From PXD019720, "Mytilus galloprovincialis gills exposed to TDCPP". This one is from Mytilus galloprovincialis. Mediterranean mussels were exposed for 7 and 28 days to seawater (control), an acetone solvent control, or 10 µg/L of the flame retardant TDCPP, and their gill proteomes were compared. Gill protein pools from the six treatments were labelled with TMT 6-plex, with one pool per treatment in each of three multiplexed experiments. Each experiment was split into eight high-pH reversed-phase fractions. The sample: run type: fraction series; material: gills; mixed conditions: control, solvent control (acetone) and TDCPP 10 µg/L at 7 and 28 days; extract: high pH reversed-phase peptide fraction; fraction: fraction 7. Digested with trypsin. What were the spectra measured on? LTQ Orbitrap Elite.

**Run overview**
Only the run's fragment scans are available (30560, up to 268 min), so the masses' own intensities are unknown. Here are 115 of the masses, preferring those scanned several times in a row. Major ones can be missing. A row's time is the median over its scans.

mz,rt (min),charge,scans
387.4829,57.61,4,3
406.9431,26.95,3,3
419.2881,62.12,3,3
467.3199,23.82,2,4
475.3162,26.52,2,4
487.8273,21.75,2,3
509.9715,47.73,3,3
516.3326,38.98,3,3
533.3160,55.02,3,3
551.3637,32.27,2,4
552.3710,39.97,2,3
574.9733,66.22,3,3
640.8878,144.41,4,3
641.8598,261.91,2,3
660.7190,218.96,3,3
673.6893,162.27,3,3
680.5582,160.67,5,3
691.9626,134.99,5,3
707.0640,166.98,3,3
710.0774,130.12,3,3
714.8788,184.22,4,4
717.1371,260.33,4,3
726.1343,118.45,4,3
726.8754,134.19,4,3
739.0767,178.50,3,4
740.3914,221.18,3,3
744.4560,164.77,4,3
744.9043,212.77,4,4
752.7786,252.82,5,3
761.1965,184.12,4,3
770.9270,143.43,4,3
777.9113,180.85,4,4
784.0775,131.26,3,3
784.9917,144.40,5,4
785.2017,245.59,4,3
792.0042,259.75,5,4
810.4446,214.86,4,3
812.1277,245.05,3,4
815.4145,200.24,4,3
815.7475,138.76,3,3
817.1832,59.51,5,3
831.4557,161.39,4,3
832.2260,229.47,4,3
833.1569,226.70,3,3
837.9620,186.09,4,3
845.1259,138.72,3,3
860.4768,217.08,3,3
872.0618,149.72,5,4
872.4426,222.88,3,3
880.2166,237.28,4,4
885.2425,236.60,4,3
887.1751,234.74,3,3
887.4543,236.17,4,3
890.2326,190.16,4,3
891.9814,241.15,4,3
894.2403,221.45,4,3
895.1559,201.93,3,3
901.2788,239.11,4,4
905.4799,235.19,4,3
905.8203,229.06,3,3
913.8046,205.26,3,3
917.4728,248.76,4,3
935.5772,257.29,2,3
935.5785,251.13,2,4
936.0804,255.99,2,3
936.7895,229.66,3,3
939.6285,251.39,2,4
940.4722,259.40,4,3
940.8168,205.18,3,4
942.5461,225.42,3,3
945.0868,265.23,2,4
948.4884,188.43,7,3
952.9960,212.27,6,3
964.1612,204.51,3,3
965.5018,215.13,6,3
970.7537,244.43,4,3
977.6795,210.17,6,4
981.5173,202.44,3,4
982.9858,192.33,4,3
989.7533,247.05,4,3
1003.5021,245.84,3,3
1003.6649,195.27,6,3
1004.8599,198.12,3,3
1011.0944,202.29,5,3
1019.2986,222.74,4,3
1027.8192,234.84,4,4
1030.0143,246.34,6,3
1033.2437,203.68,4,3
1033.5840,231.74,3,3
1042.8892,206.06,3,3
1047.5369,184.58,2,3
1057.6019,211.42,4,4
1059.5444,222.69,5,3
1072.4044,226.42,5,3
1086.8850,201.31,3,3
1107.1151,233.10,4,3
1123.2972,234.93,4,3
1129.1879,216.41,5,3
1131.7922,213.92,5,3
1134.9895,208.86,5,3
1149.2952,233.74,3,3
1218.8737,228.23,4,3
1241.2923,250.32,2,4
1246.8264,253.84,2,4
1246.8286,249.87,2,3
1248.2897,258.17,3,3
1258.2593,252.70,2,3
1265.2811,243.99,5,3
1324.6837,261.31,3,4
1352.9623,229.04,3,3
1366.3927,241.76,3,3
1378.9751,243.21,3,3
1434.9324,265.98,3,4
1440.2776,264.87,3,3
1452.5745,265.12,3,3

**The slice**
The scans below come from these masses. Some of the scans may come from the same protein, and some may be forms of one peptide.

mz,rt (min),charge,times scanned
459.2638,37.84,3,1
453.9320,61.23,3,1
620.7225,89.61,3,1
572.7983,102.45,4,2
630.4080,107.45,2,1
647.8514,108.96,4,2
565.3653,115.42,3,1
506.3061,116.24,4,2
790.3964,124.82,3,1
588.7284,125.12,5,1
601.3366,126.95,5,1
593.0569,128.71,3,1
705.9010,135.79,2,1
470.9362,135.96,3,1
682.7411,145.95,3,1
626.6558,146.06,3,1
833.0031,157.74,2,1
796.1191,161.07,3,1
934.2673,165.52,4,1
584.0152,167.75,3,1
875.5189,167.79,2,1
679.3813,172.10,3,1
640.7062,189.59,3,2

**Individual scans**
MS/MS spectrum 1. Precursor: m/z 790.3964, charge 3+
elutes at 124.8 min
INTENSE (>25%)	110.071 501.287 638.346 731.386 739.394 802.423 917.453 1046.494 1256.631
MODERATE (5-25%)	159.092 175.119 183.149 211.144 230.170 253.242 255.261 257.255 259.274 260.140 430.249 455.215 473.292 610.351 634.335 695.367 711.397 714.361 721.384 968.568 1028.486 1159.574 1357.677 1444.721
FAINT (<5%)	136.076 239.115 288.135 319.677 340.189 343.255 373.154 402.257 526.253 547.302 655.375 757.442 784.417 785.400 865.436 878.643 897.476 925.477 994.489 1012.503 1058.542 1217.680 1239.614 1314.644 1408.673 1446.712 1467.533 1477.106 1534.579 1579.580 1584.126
Call: [TMT6plex]-AEAHTWSTPIEDAPSGMLAR (0.99)
Source protein: Rho GDP-dissociation inhibitor 3 (MGAL_10B057277, A0A8B6CIZ4)
Interpreted peaks: 110.071: immonium H, 159.092: immonium W, 175.119: y1, 183.149: internal PI-CO, 211.144: internal PI, 230.170: whole tag, 239.115: internal HT, 260.140: internal TW-CO, 288.135: internal TW, 319.677: b4++, 340.189: internal PIE, 373.154: internal PSGM, 402.257: a2, 430.249: b2, 455.215: internal PIED, 473.292: a3, 501.287: b3, 526.253: internal PIEDA, 547.302: y5, 610.351: a4, 634.335: y6, 638.346: b4, 711.397: a5, 714.361: y7-NH3, 721.384: b5-H2O, 731.386: y7, 739.394: b5, 784.417: y8-H2O, 785.400: y8-NH3, 802.423: y8, 897.476: a6, 917.453: y9, 925.477: b6, 994.489: b7-H2O, 1012.503: b7, 1028.486: y10-H2O, 1046.494: y10, 1159.574: y11, 1239.614: y12-NH3, 1256.631: y12, 1357.677: y13, 1444.721: y14

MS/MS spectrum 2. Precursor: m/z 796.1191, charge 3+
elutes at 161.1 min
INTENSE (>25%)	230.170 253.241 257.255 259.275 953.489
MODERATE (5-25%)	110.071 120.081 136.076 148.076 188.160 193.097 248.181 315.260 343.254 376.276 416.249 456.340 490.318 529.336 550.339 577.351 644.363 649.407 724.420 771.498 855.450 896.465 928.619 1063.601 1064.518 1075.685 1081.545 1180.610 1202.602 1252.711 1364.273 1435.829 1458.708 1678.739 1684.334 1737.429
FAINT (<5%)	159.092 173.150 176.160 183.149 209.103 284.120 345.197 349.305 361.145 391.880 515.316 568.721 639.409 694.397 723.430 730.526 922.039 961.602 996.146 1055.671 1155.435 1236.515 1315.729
Call: [TMT6plex]-IIK[TMT6plex]DFMVQGGDFSNK[TMT6plex] (0.99)
Source protein: Peptidyl-prolyl cis-trans isomerase (MGAL_10B077720, A0A8B6ER39)
Interpreted peaks: 120.081: immonium F, 230.170: whole tag, 315.260: a1, 343.254: b1, 376.276: y1, 456.340: b2, 490.318: y2, 529.336: b5-H2O++, 577.351: y3, 724.420: y4, 896.465: y6, 928.619: b4, 953.489: y7, 1064.518: y8-NH3, 1075.685: b5, 1081.545: y8, 1180.610: y9, 1458.708: y11
Probably co-isolated: [TMT6plex]-WVEPNFAEYYAHVSSK[TMT6plex] (3+, m/z 795.75): 515.316: b2, 550.339: y3, 644.363: b3, 649.407: y4, 855.450: b5, 1202.602: b8

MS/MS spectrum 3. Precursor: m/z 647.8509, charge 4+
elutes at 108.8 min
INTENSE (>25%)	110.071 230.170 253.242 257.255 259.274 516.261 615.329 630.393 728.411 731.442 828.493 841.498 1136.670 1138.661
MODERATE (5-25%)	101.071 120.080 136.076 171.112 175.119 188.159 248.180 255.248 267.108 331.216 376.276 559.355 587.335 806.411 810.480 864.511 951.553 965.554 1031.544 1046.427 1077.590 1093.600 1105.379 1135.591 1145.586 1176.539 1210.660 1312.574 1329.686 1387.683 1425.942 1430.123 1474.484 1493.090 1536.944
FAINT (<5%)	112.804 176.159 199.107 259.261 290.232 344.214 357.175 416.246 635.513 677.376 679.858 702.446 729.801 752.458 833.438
Call: [TMT6plex]-DGNVLLHEM[Oxidation]QIQHPTASLIAR (0.99)
Source protein: T-complex protein 1 subunit zeta (MGAL_10B007667, A0A8B6F9J1)
Interpreted peaks: 101.071: immonium Q, 110.071: immonium H, 171.112: internal PT-CO, 175.119: y1, 199.107: internal PT, 230.170: whole tag, 267.108: internal HE, 357.175: internal PTAS, 516.261: b3, 559.355: y5, 587.335: a4, 615.329: b4, 630.393: y6, 728.411: b5, 731.442: y7, 810.480: y8-H2O, 828.493: y8, 841.498: b6, 965.554: y9

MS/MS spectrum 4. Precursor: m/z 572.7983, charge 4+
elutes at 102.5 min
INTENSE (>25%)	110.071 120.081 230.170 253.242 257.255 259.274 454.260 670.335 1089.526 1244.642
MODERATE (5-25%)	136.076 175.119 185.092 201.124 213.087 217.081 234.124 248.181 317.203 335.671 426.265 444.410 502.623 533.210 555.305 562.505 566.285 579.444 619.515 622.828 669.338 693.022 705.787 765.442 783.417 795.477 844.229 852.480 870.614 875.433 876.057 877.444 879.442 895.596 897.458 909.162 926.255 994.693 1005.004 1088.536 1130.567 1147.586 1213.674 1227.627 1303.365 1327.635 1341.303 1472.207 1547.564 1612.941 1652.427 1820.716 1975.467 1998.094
Call: [TMT6plex]-SHTDINFPDYSSYK[TMT6plex]R (0.99)
Source protein: Ubiquinol-cytochrome c reductase iron-sulfur subunit (MGAL_10B082079, A0A8B6CGQ6)
Interpreted peaks: 110.071: immonium H, 120.081: immonium F, 136.076: immonium Y, 175.119: y1, 230.170: whole tag, 317.203: b1, 335.671: b4++, 426.265: a2, 454.260: b2, 555.305: b3, 622.828: y8++, 670.335: b4, 765.442: y4-NH3, 783.417: b5, 852.480: y5-NH3, 879.442: b6-H2O, 897.458: b6, 1130.567: y7-NH3, 1147.586: y7, 1227.627: y8-NH3, 1244.642: y8

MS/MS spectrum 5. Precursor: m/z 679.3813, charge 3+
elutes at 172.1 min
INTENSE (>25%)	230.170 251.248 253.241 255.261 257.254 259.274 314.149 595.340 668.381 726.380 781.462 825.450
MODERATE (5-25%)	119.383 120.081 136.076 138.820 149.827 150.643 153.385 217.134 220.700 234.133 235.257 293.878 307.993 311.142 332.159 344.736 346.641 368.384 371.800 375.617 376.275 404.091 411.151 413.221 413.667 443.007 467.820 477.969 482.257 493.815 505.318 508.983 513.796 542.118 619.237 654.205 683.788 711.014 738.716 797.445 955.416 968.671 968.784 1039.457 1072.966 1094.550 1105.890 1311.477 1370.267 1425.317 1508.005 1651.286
Call: [TMT6plex]-HDLMVPFSVLYEK[TMT6plex] (0.99)
Source protein: Peptidase M24 domain-containing protein (MGAL_10B088931, A0A8B6DFV3)
Interpreted peaks: 120.081: immonium F, 136.076: immonium Y, 230.170: whole tag, 314.149: internal PFS-H2O, 332.159: internal PFS, 376.275: y1, 482.257: b2, 505.318: y2, 595.340: b3, 668.381: y3, 726.380: b4, 781.462: y4, 825.450: b5

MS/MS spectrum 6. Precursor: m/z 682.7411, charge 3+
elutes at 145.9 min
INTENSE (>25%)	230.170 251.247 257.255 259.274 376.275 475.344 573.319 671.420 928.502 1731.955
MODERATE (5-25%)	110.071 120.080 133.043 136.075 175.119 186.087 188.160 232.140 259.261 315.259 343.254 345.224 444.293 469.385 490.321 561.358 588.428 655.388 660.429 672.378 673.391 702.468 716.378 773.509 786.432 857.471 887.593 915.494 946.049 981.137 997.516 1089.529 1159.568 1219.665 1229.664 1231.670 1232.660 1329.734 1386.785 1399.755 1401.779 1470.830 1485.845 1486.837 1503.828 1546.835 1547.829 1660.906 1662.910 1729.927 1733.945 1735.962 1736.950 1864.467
Call: [TMT6plex]-LFAVGGK[TMT6plex]EDNLVLGR (0.99)
Source protein: Anaphase-promoting complex subunit 4-like WD40 domain-containing protein (MGAL_10B028271, A0A8B6BXY5)
Interpreted peaks: 120.080: immonium F, 175.119: y1, 230.170: whole tag, 232.140: y2, 315.259: a1, 343.254: b1, 345.224: y3, 444.293: y4, 490.321: b2, 561.358: b3, 660.429: b4, 671.420: y6, 915.494: y8, 1386.785: y11, 1485.845: y12, 1486.837: y12 13C
Probably co-isolated: [TMT6plex]-TQNVNAAC[Carbamidomethyl]AIANIVK[TMT6plex] (3+, m/z 682.39): 376.275: y1, 475.344: y2, 573.319: b3, 588.428: y3, 702.468: y4, 773.509: y5, 786.432: b5, 857.471: b6, 928.502: b7, 1159.568: b9

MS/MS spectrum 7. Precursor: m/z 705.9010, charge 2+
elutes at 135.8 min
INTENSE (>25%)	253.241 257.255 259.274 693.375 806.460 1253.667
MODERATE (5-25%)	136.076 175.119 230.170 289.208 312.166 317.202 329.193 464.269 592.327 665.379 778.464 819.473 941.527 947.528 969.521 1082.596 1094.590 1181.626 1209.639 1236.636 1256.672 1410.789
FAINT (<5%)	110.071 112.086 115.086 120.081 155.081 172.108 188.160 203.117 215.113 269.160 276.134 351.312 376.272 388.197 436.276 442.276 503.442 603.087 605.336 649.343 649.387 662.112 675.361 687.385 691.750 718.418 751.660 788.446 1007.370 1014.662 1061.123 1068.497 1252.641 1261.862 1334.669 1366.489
Call: [TMT6plex]-SFQTLYLPGR (0.99)
Source protein: Beta/gamma crystallin 'Greek key' domain-containing protein (MGAL_10B016810, A0A8B6BM26)
Interpreted peaks: 112.086: immonium R-NH3, 120.081: immonium F, 136.076: immonium Y, 175.119: y1, 215.113: y2-NH3, 230.170: whole tag, 289.208: a1, 312.166: y3-NH3, 317.202: b1, 329.193: y3, 436.276: a2, 442.276: y4, 464.269: b2, 592.327: b3, 605.336: y5, 665.379: a4, 675.361: b4-H2O, 693.375: b4, 718.418: y6, 778.464: a5, 788.446: b5-H2O, 806.460: b5, 819.473: y7, 941.527: a6, 947.528: y8, 969.521: b6, 1082.596: b7, 1094.590: y9, 1410.789: parent

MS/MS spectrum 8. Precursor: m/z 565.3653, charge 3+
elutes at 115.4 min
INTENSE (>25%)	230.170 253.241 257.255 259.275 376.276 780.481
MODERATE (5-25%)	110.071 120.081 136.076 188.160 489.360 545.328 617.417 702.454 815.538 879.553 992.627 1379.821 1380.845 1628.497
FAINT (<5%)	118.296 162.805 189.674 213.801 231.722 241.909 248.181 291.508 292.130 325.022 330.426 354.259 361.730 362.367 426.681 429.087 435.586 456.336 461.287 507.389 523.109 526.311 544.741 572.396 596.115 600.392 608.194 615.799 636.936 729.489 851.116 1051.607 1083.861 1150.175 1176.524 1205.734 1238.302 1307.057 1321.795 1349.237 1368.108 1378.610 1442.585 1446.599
Call: [TMT6plex]-K[TMT6plex]DIVYQLK[TMT6plex] (0.99)
Source protein: Peptidase M24 domain-containing protein (MGAL_10B088931, A0A8B6DFV3)
Interpreted peaks: 136.076: immonium Y, 230.170: whole tag, 376.276: y1, 489.360: y2, 545.328: y7-H2O++, 600.392: y3-NH3, 617.417: y3, 702.454: b2, 780.481: y4, 815.538: b3, 879.553: y5, 992.627: y6, 1205.734: b6

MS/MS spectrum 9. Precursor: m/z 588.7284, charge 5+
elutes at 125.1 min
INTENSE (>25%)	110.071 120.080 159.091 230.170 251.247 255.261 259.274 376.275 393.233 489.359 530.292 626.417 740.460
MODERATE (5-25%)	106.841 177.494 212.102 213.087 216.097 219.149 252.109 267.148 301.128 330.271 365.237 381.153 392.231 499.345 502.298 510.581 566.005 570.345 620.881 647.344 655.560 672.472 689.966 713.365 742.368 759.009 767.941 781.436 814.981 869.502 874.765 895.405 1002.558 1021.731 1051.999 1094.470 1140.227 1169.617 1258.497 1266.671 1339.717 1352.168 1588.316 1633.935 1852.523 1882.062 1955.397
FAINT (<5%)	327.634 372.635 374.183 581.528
Call: [TMT6plex]-YHPDK[TMT6plex]PNIFVTGGWENHLK[TMT6plex] (0.99)
Source protein: Anaphase-promoting complex subunit 4-like WD40 domain-containing protein (MGAL_10B028271, A0A8B6BXY5)
Interpreted peaks: 110.071: immonium H, 120.080: immonium F, 159.091: immonium W, 212.102: internal PN, 213.087: internal PD, 216.097: internal TGG, 230.170: whole tag, 252.109: internal NH, 301.128: internal GGW, 365.237: a1, 376.275: y1, 381.153: internal ENH, 393.233: b1, 489.359: y2, 502.298: a2, 530.292: b2, 570.345: internal PDK[TMT6plex], 626.417: y3, 740.460: y4, 742.368: b4, 781.436: internal PDK[TMT6plex]PN, 869.502: y5, 1169.617: y8

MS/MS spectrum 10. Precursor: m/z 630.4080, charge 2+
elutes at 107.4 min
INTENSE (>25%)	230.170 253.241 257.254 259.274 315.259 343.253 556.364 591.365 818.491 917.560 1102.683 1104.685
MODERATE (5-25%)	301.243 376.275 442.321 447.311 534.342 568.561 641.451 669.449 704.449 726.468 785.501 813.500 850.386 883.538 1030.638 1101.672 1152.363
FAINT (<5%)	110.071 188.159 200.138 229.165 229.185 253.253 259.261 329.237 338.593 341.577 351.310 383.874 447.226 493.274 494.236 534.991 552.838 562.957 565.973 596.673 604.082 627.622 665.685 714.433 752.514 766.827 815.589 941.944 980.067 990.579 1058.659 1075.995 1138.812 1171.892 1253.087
Call: [TMT6plex]-IVNLGSAK[TMT6plex] (0.99)
Source protein: PHD finger-like domain-containing protein 5A (MGAL_10B052973, A0A8B6FLK5)
Interpreted peaks: 230.170: whole tag, 315.259: a1, 343.253: b1, 376.275: y1, 442.321: b2, 447.311: y2, 534.342: y3, 556.364: b3, 591.365: y4, 641.451: a4, 669.449: b4, 704.449: y5, 726.468: b5, 785.501: a6, 813.500: b6, 818.491: y6, 917.560: y7

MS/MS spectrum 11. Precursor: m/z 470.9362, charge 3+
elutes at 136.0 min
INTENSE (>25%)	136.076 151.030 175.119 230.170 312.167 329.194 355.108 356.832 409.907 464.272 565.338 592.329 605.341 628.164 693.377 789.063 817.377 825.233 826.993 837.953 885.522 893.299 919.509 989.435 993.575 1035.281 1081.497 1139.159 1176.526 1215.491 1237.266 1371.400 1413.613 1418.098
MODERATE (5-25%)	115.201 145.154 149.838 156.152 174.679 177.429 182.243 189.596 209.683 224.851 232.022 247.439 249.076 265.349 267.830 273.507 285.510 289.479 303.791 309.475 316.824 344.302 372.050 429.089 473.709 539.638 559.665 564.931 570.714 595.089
Same neutral mass as scan 7, in a different charge state and at about the same time. Recurring here: that scan's b2, b3, b4, y1, y3 and y5.
Call: [TMT6plex]-SFQTLYLPGR (0.99)
Source protein: Beta/gamma crystallin 'Greek key' domain-containing protein (MGAL_10B016810, A0A8B6BM26)
Interpreted peaks: 136.076: immonium Y, 175.119: y1, 230.170: whole tag, 312.167: y3-NH3, 329.194: y3, 464.272: b2, 592.329: b3, 605.341: y5, 693.377: b4

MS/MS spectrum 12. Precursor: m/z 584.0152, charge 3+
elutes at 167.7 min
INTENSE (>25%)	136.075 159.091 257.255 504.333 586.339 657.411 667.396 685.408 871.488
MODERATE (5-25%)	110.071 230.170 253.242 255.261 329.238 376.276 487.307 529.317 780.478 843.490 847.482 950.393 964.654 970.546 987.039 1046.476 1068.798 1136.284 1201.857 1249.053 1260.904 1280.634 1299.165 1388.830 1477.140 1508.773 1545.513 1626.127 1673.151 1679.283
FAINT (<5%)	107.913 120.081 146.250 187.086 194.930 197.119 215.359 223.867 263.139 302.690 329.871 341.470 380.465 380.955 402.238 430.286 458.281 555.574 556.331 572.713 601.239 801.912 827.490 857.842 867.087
Call: [TMT6plex]-VEAGVWVLYQK[TMT6plex] (0.99)
Source protein: Beta/gamma crystallin 'Greek key' domain-containing protein (MGAL_10B016810, A0A8B6BM26)
Interpreted peaks: 136.075: immonium Y, 159.091: immonium W, 230.170: whole tag, 329.238: b1, 376.276: y1, 430.286: a2, 458.281: b2, 487.307: y2-NH3, 504.333: y2, 529.317: b3, 586.339: b4, 657.411: a5, 667.396: y3, 685.408: b5, 780.478: y4, 843.490: a6, 871.488: b6, 970.546: b7

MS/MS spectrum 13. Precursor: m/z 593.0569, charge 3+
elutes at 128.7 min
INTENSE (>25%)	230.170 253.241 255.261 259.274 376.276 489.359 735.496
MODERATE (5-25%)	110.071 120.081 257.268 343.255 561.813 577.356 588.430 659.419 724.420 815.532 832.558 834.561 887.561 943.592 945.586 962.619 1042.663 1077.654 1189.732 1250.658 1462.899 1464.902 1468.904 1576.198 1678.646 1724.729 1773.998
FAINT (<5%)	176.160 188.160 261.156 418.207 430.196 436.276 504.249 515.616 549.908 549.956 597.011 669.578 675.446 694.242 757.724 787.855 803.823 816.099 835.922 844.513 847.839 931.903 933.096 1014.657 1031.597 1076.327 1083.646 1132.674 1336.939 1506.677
Call: [TMT6plex]-LK[TMT6plex]DQVFVIK[TMT6plex] (0.99)
Source protein: a variant or close relative of Rho GDP-dissociation inhibitor 3 (MGAL_10B057277, A0A8B6CIZ4)
Interpreted peaks: 120.081: immonium F, 230.170: whole tag, 343.255: b1, 376.276: y1, 489.359: y2, 588.430: y3, 735.496: y4, 815.532: b3, 834.561: y5, 943.592: b4, 945.586: y6-NH3, 962.619: y6, 1042.663: b5, 1077.654: y7, 1189.732: b6

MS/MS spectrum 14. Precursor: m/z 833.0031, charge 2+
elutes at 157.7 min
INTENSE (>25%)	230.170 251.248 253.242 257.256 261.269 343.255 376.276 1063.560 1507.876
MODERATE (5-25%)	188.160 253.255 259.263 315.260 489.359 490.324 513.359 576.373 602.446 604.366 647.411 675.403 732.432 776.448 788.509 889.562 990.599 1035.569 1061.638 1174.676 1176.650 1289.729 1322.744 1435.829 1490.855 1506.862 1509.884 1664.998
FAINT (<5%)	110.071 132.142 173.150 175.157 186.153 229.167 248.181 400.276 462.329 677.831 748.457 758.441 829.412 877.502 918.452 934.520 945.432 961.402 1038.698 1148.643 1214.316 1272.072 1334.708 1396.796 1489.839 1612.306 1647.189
Call: [TMT6plex]-LFNATTGELLK[TMT6plex] (0.99)
Source protein: Anaphase-promoting complex subunit 4-like WD40 domain-containing protein (MGAL_10B028271, A0A8B6BXY5)
Interpreted peaks: 230.170: whole tag, 315.260: a1, 343.255: b1, 376.276: y1, 462.329: a2, 489.359: y2, 490.324: b2, 576.373: a3, 602.446: y3, 604.366: b3, 647.411: a4, 675.403: b4, 748.457: a5, 758.441: b5-H2O, 776.448: b5, 788.509: y5, 877.502: b6, 889.562: y6, 934.520: b7, 990.599: y7, 1035.569: a8, 1061.638: y8, 1063.560: b8, 1176.650: b9, 1289.729: b10, 1322.744: y10, 1664.998: parent

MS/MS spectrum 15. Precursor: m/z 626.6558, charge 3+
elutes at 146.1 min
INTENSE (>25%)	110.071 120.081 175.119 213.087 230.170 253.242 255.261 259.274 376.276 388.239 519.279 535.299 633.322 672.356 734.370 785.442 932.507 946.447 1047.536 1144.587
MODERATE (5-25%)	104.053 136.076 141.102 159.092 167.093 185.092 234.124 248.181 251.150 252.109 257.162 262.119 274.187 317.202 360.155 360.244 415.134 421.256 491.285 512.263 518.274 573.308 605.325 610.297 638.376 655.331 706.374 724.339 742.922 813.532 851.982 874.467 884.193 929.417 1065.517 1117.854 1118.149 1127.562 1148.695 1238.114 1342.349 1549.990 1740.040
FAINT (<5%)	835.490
Call: [TMT6plex]-SAMNTPDFLHNFVR (0.99)
Source protein: Vascular endothelial growth factor C/D (MGAL_10B072010, A0A8B6ETK8)
Interpreted peaks: 104.053: immonium M, 110.071: immonium H, 120.081: immonium F, 175.119: y1, 185.092: internal PD-CO, 213.087: internal PD, 230.170: whole tag, 234.124: internal NF-CO, 251.150: internal LH, 252.109: internal HN, 257.162: y2-NH3, 262.119: internal NF, 274.187: y2, 317.202: b1, 360.155: internal PDF, 360.244: a2, 388.239: b2, 421.256: y3, 491.285: a3, 512.263: internal FLHN, 518.274: y4-NH3, 519.279: b3, 535.299: y4, 605.325: a4, 610.297: internal PDFLH, 633.322: b4, 655.331: y5-NH3, 672.356: y5, 706.374: a5, 724.339: internal PDFLHN, 734.370: b5, 785.442: y6, 929.417: b7-NH3, 932.507: y7, 946.447: b7, 1047.536: y8, 1127.562: y9-NH3, 1144.587: y9

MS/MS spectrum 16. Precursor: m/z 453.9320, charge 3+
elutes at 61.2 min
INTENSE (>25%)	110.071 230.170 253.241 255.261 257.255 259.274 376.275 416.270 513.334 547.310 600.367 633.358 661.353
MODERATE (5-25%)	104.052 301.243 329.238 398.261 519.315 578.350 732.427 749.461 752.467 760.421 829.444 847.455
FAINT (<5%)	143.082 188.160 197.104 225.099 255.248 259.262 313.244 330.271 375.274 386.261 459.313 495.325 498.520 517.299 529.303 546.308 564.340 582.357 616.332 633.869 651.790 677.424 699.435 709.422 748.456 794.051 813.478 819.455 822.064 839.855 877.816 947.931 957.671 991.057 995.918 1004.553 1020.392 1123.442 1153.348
Call: [TMT6plex]-VSMNVSHK[TMT6plex] (0.99)
Source protein: Beta/gamma crystallin 'Greek key' domain-containing protein (MGAL_10B016810, A0A8B6BM26)
Interpreted peaks: 104.052: immonium M, 110.071: immonium H, 197.104: internal SH-CO, 225.099: internal SH, 230.170: whole tag, 301.243: a1, 329.238: b1, 376.275: y1, 398.261: b2-H2O, 416.270: b2, 495.325: y2-H2O, 513.334: y2, 519.315: a3, 529.303: b3-H2O, 547.310: b3, 582.357: y3-H2O, 600.367: y3, 633.358: a4, 661.353: b4, 699.435: y4, 732.427: a5, 760.421: b5, 813.478: y5, 819.455: a6, 829.444: b6-H2O, 847.455: b6

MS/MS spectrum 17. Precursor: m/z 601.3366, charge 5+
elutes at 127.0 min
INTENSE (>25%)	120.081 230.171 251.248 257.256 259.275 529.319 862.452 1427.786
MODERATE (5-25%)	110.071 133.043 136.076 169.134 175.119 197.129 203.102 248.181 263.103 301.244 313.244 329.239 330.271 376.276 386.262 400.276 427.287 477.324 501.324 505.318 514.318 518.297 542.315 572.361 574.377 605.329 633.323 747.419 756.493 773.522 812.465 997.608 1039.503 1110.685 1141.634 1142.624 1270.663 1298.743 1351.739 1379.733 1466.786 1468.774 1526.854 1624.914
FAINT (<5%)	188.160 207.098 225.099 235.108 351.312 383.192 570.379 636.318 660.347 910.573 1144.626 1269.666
Call: [TMT6plex]-VAEAFDC[Carbamidomethyl]K[TMT6plex]PVEGMLSHQLK[TMT6plex]R (0.99)
Source protein: Peptidase M24 domain-containing protein (MGAL_10B088931, A0A8B6DFV3)
Interpreted peaks: 110.071: immonium H, 120.081: immonium F, 133.043: immonium C(cam), 175.119: y1, 230.171: whole tag, 301.244: a1, 329.239: b1, 383.192: internal PVEG, 400.276: b2, 501.324: a3, 529.319: b3, 633.323: internal DC[Carbamidomethyl]K[TMT6plex], 747.419: b5, 756.493: y4-NH3, 773.522: y4, 812.465: y12++, 862.452: b6, 910.573: y5, 997.608: y6, 1110.685: y7, 1298.743: y9, 1351.739: a8, 1379.733: b8, 1427.786: y10, 1526.854: y11

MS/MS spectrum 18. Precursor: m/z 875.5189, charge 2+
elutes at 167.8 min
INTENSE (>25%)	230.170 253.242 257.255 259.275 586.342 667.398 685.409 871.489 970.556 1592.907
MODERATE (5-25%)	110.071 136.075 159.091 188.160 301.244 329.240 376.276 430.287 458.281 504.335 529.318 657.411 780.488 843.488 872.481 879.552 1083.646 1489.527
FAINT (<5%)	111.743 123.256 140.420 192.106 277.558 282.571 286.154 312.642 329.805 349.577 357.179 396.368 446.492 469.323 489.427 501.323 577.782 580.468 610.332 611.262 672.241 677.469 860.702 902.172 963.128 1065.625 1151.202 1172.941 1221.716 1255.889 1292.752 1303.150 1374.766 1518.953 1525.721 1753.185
Same neutral mass as scan 12, at another charge and at about the same time. Recurring here: scan 12's b4, b5, b6, b7, y1, y2, y3 and y4.
Call: [TMT6plex]-VEAGVWVLYQK[TMT6plex] (0.99)
Source protein: Beta/gamma crystallin 'Greek key' domain-containing protein (MGAL_10B016810, A0A8B6BM26)
Interpreted peaks: 136.075: immonium Y, 159.091: immonium W, 230.170: whole tag, 286.154: internal VW, 301.244: a1, 329.240: b1, 357.179: internal EAGV, 376.276: y1, 430.287: a2, 458.281: b2, 501.323: a3, 504.335: y2, 529.318: b3, 586.342: b4, 657.411: a5, 667.398: y3, 685.409: b5, 780.488: y4, 843.488: a6, 871.489: b6, 879.552: y5, 970.556: b7, 1065.625: y6, 1083.646: b8, 1221.716: y8, 1292.752: y9, 1374.766: b10

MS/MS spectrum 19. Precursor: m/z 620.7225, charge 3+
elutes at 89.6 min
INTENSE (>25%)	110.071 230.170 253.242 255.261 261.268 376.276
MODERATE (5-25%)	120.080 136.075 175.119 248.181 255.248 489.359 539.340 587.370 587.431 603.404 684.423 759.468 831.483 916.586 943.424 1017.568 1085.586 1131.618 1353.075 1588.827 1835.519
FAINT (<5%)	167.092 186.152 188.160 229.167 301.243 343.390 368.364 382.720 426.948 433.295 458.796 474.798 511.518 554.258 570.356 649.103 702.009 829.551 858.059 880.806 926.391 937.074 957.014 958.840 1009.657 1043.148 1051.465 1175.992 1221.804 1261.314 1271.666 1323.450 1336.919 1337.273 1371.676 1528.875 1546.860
Call: [TMT6plex]-K[TMT6plex]LESINNNIK[TMT6plex] (0.90)
Source protein: Uncharacterized protein (MGAL_10B026805, A0A8B6EUB3)
Interpreted peaks: 230.170: whole tag, 376.276: y1, 458.796: b4++, 489.359: y2, 587.431: b1, 603.404: y3, 829.551: b3, 831.483: y5, 916.586: b4

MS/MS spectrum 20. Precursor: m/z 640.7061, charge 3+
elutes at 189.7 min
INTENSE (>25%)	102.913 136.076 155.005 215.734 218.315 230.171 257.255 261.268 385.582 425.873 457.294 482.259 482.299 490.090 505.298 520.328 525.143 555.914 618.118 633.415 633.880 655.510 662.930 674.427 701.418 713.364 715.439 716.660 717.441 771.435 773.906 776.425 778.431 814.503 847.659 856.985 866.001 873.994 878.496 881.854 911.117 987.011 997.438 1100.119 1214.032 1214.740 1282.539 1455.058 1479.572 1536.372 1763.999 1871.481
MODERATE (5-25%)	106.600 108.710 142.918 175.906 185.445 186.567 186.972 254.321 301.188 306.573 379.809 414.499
Call: [TMT6plex]-QVPFIVENMLGSK[TMT6plex] (0.90)
Source protein: Succinyl-CoA synthetase beta subunit (MGAL_10B005932, A0A8B6D7Z7)
Interpreted peaks: 230.171: whole tag, 457.294: b2, 520.328: y3, 633.415: y4, 701.418: b4, 814.503: b5, 878.496: y6

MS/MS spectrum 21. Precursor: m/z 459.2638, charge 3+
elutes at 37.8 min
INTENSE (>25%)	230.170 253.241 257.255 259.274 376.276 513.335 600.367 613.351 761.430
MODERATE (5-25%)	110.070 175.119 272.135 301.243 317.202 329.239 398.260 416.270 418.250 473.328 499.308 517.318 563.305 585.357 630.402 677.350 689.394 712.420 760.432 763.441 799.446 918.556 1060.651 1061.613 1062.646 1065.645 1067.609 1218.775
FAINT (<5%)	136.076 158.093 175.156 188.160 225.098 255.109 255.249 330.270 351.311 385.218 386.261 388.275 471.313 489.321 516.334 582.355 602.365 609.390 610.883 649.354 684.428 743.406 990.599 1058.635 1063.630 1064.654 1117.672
Relative to scan 16, this peptide measures about 16.00 Da heavier. The peaks in common include that scan's b1, b2, y1, y2 and y3. Moved by the same mass: scan 16's b3 to 563.305, b4 to 677.350.
Call: [TMT6plex]-VSM[Oxidation]NVSHK[TMT6plex] (0.99)
Source protein: Beta/gamma crystallin 'Greek key' domain-containing protein (MGAL_10B016810, A0A8B6BM26)
Interpreted peaks: 110.070: immonium H, 230.170: whole tag, 301.243: a1, 329.239: b1, 376.276: y1, 388.275: a2, 398.260: b2-H2O, 416.270: b2, 499.308: b3-CH4SO, 513.335: y2, 563.305: b3, 582.355: y3-H2O, 600.367: y3, 613.351: b4-CH4SO, 649.354: a4, 677.350: b4, 712.420: b5-CH4SO, 799.446: b6-CH4SO

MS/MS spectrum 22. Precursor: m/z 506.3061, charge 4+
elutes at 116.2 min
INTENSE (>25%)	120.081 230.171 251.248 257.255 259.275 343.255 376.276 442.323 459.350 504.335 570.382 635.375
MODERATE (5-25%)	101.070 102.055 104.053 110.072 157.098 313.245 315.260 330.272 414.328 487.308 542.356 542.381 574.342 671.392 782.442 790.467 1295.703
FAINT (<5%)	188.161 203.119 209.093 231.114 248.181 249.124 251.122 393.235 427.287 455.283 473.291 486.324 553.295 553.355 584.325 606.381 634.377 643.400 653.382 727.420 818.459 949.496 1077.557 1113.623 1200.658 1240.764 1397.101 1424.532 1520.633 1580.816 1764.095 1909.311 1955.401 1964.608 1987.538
Call: [TMT6plex]-LVQPSK[TMT6plex]EFMQK[TMT6plex] (0.99)
Source protein: Nucleoside diphosphate kinase (MGAL_10B040864, A0A8B6EKU7)
Interpreted peaks: 101.070: immonium Q, 102.055: immonium E, 104.053: immonium M, 120.081: immonium F, 230.171: whole tag, 315.260: a1, 343.255: b1, 376.276: y1, 414.328: a2, 442.323: b2, 486.324: y2-H2O, 487.308: y2-NH3, 504.335: y2, 553.355: b3-NH3, 570.382: b3, 574.342: internal SK[TMT6plex]E, 634.377: internal K[TMT6plex]EF, 635.375: y3, 671.392: internal PSK[TMT6plex]E, 782.442: y4, 818.459: internal PSK[TMT6plex]EF, 1240.764: b7

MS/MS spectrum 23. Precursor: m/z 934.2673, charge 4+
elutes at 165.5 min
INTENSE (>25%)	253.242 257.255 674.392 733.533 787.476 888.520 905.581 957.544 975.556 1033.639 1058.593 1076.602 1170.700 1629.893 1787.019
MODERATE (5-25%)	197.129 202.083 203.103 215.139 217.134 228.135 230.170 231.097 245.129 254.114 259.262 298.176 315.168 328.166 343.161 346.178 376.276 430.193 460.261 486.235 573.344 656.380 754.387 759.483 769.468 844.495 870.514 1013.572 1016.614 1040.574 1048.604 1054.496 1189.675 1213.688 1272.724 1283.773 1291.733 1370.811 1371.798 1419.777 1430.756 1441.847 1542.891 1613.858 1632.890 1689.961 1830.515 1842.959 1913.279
Call: [TMT6plex]-TELTLTSTITESNLDVPFTASLHQGDK[TMT6plex]K[TMT6plex] (0.99)
Source protein: Beta/gamma crystallin 'Greek key' domain-containing protein (MGAL_10B016810, A0A8B6BM26)
Interpreted peaks: 197.129: internal VP, 202.083: internal SN, 203.103: internal TE-CO, 215.139: internal LT, 217.134: internal PF-CO, 228.135: internal NL, 230.170: whole tag, 231.097: internal TE, 245.129: internal PF, 315.168: internal SNL, 328.166: internal PFT-H2O, 343.161: internal NLD, 346.178: internal PFT, 376.276: y1, 430.193: internal SNLD, 460.261: b2, 573.344: b3, 656.380: b4-H2O, 674.392: b4, 733.533: y2, 759.483: a5, 769.468: b5-H2O, 787.476: b5, 870.514: b6-H2O, 888.520: b6, 905.581: y4, 957.544: b7-H2O, 975.556: b7, 1016.614: y5-NH3, 1033.639: y5, 1048.604: y15-H2O++, 1058.593: b8-H2O, 1076.602: b8, 1170.700: y6, 1189.675: b9, 1272.724: b10-H2O, 1283.773: y7, 1370.811: y8, 1419.777: b11, 1441.847: y9, 1542.891: y10, 1689.961: y11, 1787.019: y12

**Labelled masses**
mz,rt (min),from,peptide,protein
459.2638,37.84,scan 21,[TMT6plex]-VSM[Oxidation]NVSHK[TMT6plex],Beta/gamma crystallin 'Greek key' domain-containing protein (A0A8B6BM26)
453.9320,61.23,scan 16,[TMT6plex]-VSMNVSHK[TMT6plex],Beta/gamma crystallin 'Greek key' domain-containing protein (A0A8B6BM26)
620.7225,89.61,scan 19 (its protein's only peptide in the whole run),[TMT6plex]-K[TMT6plex]LESINNNIK[TMT6plex],Uncharacterized protein (A0A8B6EUB3) (rests on one peptide)
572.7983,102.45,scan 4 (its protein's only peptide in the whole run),[TMT6plex]-SHTDINFPDYSSYK[TMT6plex]R,Ubiquinol-cytochrome c reductase iron-sulfur subunit (A0A8B6CGQ6) (rests on one peptide)
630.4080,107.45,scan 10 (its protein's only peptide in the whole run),[TMT6plex]-IVNLGSAK[TMT6plex],PHD finger-like domain-containing protein 5A (A0A8B6FLK5) (rests on one peptide)
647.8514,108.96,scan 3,[TMT6plex]-DGNVLLHEM[Oxidation]QIQHPTASLIAR,T-complex protein 1 subunit zeta (A0A8B6F9J1)
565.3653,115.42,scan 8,[TMT6plex]-K[TMT6plex]DIVYQLK[TMT6plex],Peptidase M24 domain-containing protein (A0A8B6DFV3)
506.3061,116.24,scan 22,[TMT6plex]-LVQPSK[TMT6plex]EFMQK[TMT6plex],Nucleoside diphosphate kinase (A0A8B6EKU7)
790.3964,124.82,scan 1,[TMT6plex]-AEAHTWSTPIEDAPSGMLAR,Rho GDP-dissociation inhibitor 3 (A0A8B6CIZ4)
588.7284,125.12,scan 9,[TMT6plex]-YHPDK[TMT6plex]PNIFVTGGWENHLK[TMT6plex],Anaphase-promoting complex subunit 4-like WD40 domain-containing protein (A0A8B6BXY5)
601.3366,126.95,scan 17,[TMT6plex]-VAEAFDC[Carbamidomethyl]K[TMT6plex]PVEGMLSHQLK[TMT6plex]R,Peptidase M24 domain-containing protein (A0A8B6DFV3)
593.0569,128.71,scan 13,[TMT6plex]-LK[TMT6plex]DQVFVIK[TMT6plex],a variant or close relative of Rho GDP-dissociation inhibitor 3 (A0A8B6CIZ4)
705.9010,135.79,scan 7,[TMT6plex]-SFQTLYLPGR,Beta/gamma crystallin 'Greek key' domain-containing protein (A0A8B6BM26)
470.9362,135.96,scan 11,[TMT6plex]-SFQTLYLPGR,Beta/gamma crystallin 'Greek key' domain-containing protein (A0A8B6BM26)
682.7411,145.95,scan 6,[TMT6plex]-LFAVGGK[TMT6plex]EDNLVLGR,Anaphase-promoting complex subunit 4-like WD40 domain-containing protein (A0A8B6BXY5)
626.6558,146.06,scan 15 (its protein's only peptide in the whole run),[TMT6plex]-SAMNTPDFLHNFVR,Vascular endothelial growth factor C/D (A0A8B6ETK8) (rests on one peptide)
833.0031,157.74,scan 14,[TMT6plex]-LFNATTGELLK[TMT6plex],Anaphase-promoting complex subunit 4-like WD40 domain-containing protein (A0A8B6BXY5)
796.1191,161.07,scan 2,[TMT6plex]-IIK[TMT6plex]DFMVQGGDFSNK[TMT6plex],Peptidyl-prolyl cis-trans isomerase (A0A8B6ER39)
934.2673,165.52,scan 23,[TMT6plex]-TELTLTSTITESNLDVPFTASLHQGDK[TMT6plex]K[TMT6plex],Beta/gamma crystallin 'Greek key' domain-containing protein (A0A8B6BM26)
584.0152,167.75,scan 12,[TMT6plex]-VEAGVWVLYQK[TMT6plex],Beta/gamma crystallin 'Greek key' domain-containing protein (A0A8B6BM26)
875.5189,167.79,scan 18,[TMT6plex]-VEAGVWVLYQK[TMT6plex],Beta/gamma crystallin 'Greek key' domain-containing protein (A0A8B6BM26)
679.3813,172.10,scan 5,[TMT6plex]-HDLMVPFSVLYEK[TMT6plex],Peptidase M24 domain-containing protein (A0A8B6DFV3)
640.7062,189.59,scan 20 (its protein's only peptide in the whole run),[TMT6plex]-QVPFIVENMLGSK[TMT6plex],Succinyl-CoA synthetase beta subunit (A0A8B6D7Z7) (rests on one peptide)

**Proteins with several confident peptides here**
- Scans 1 and 13: 2 peptides of Rho GDP-dissociation inhibitor 3 (MGAL_10B057277, A0A8B6CIZ4) or of its close relatives.
- Scans 5, 8 and 17: 3 peptides of Peptidase M24 domain-containing protein (MGAL_10B088931, A0A8B6DFV3). These scans cover residues 172-191, 249-256 and 297-309 of its 387 residues.
- Scans 6, 9 and 14: 3 peptides of Anaphase-promoting complex subunit 4-like WD40 domain-containing protein (MGAL_10B028271, A0A8B6BXY5). These scans cover residues 67-77, 191-209 and 328-342 of its 344 residues.
- Scans 7, 11, 12, 16, 18, 21 and 23: 4 peptides of Beta/gamma crystallin 'Greek key' domain-containing protein (MGAL_10B016810, A0A8B6BM26). These scans cover residues 47-57, 161-170, 260-267 and 321-348 of its 372 residues.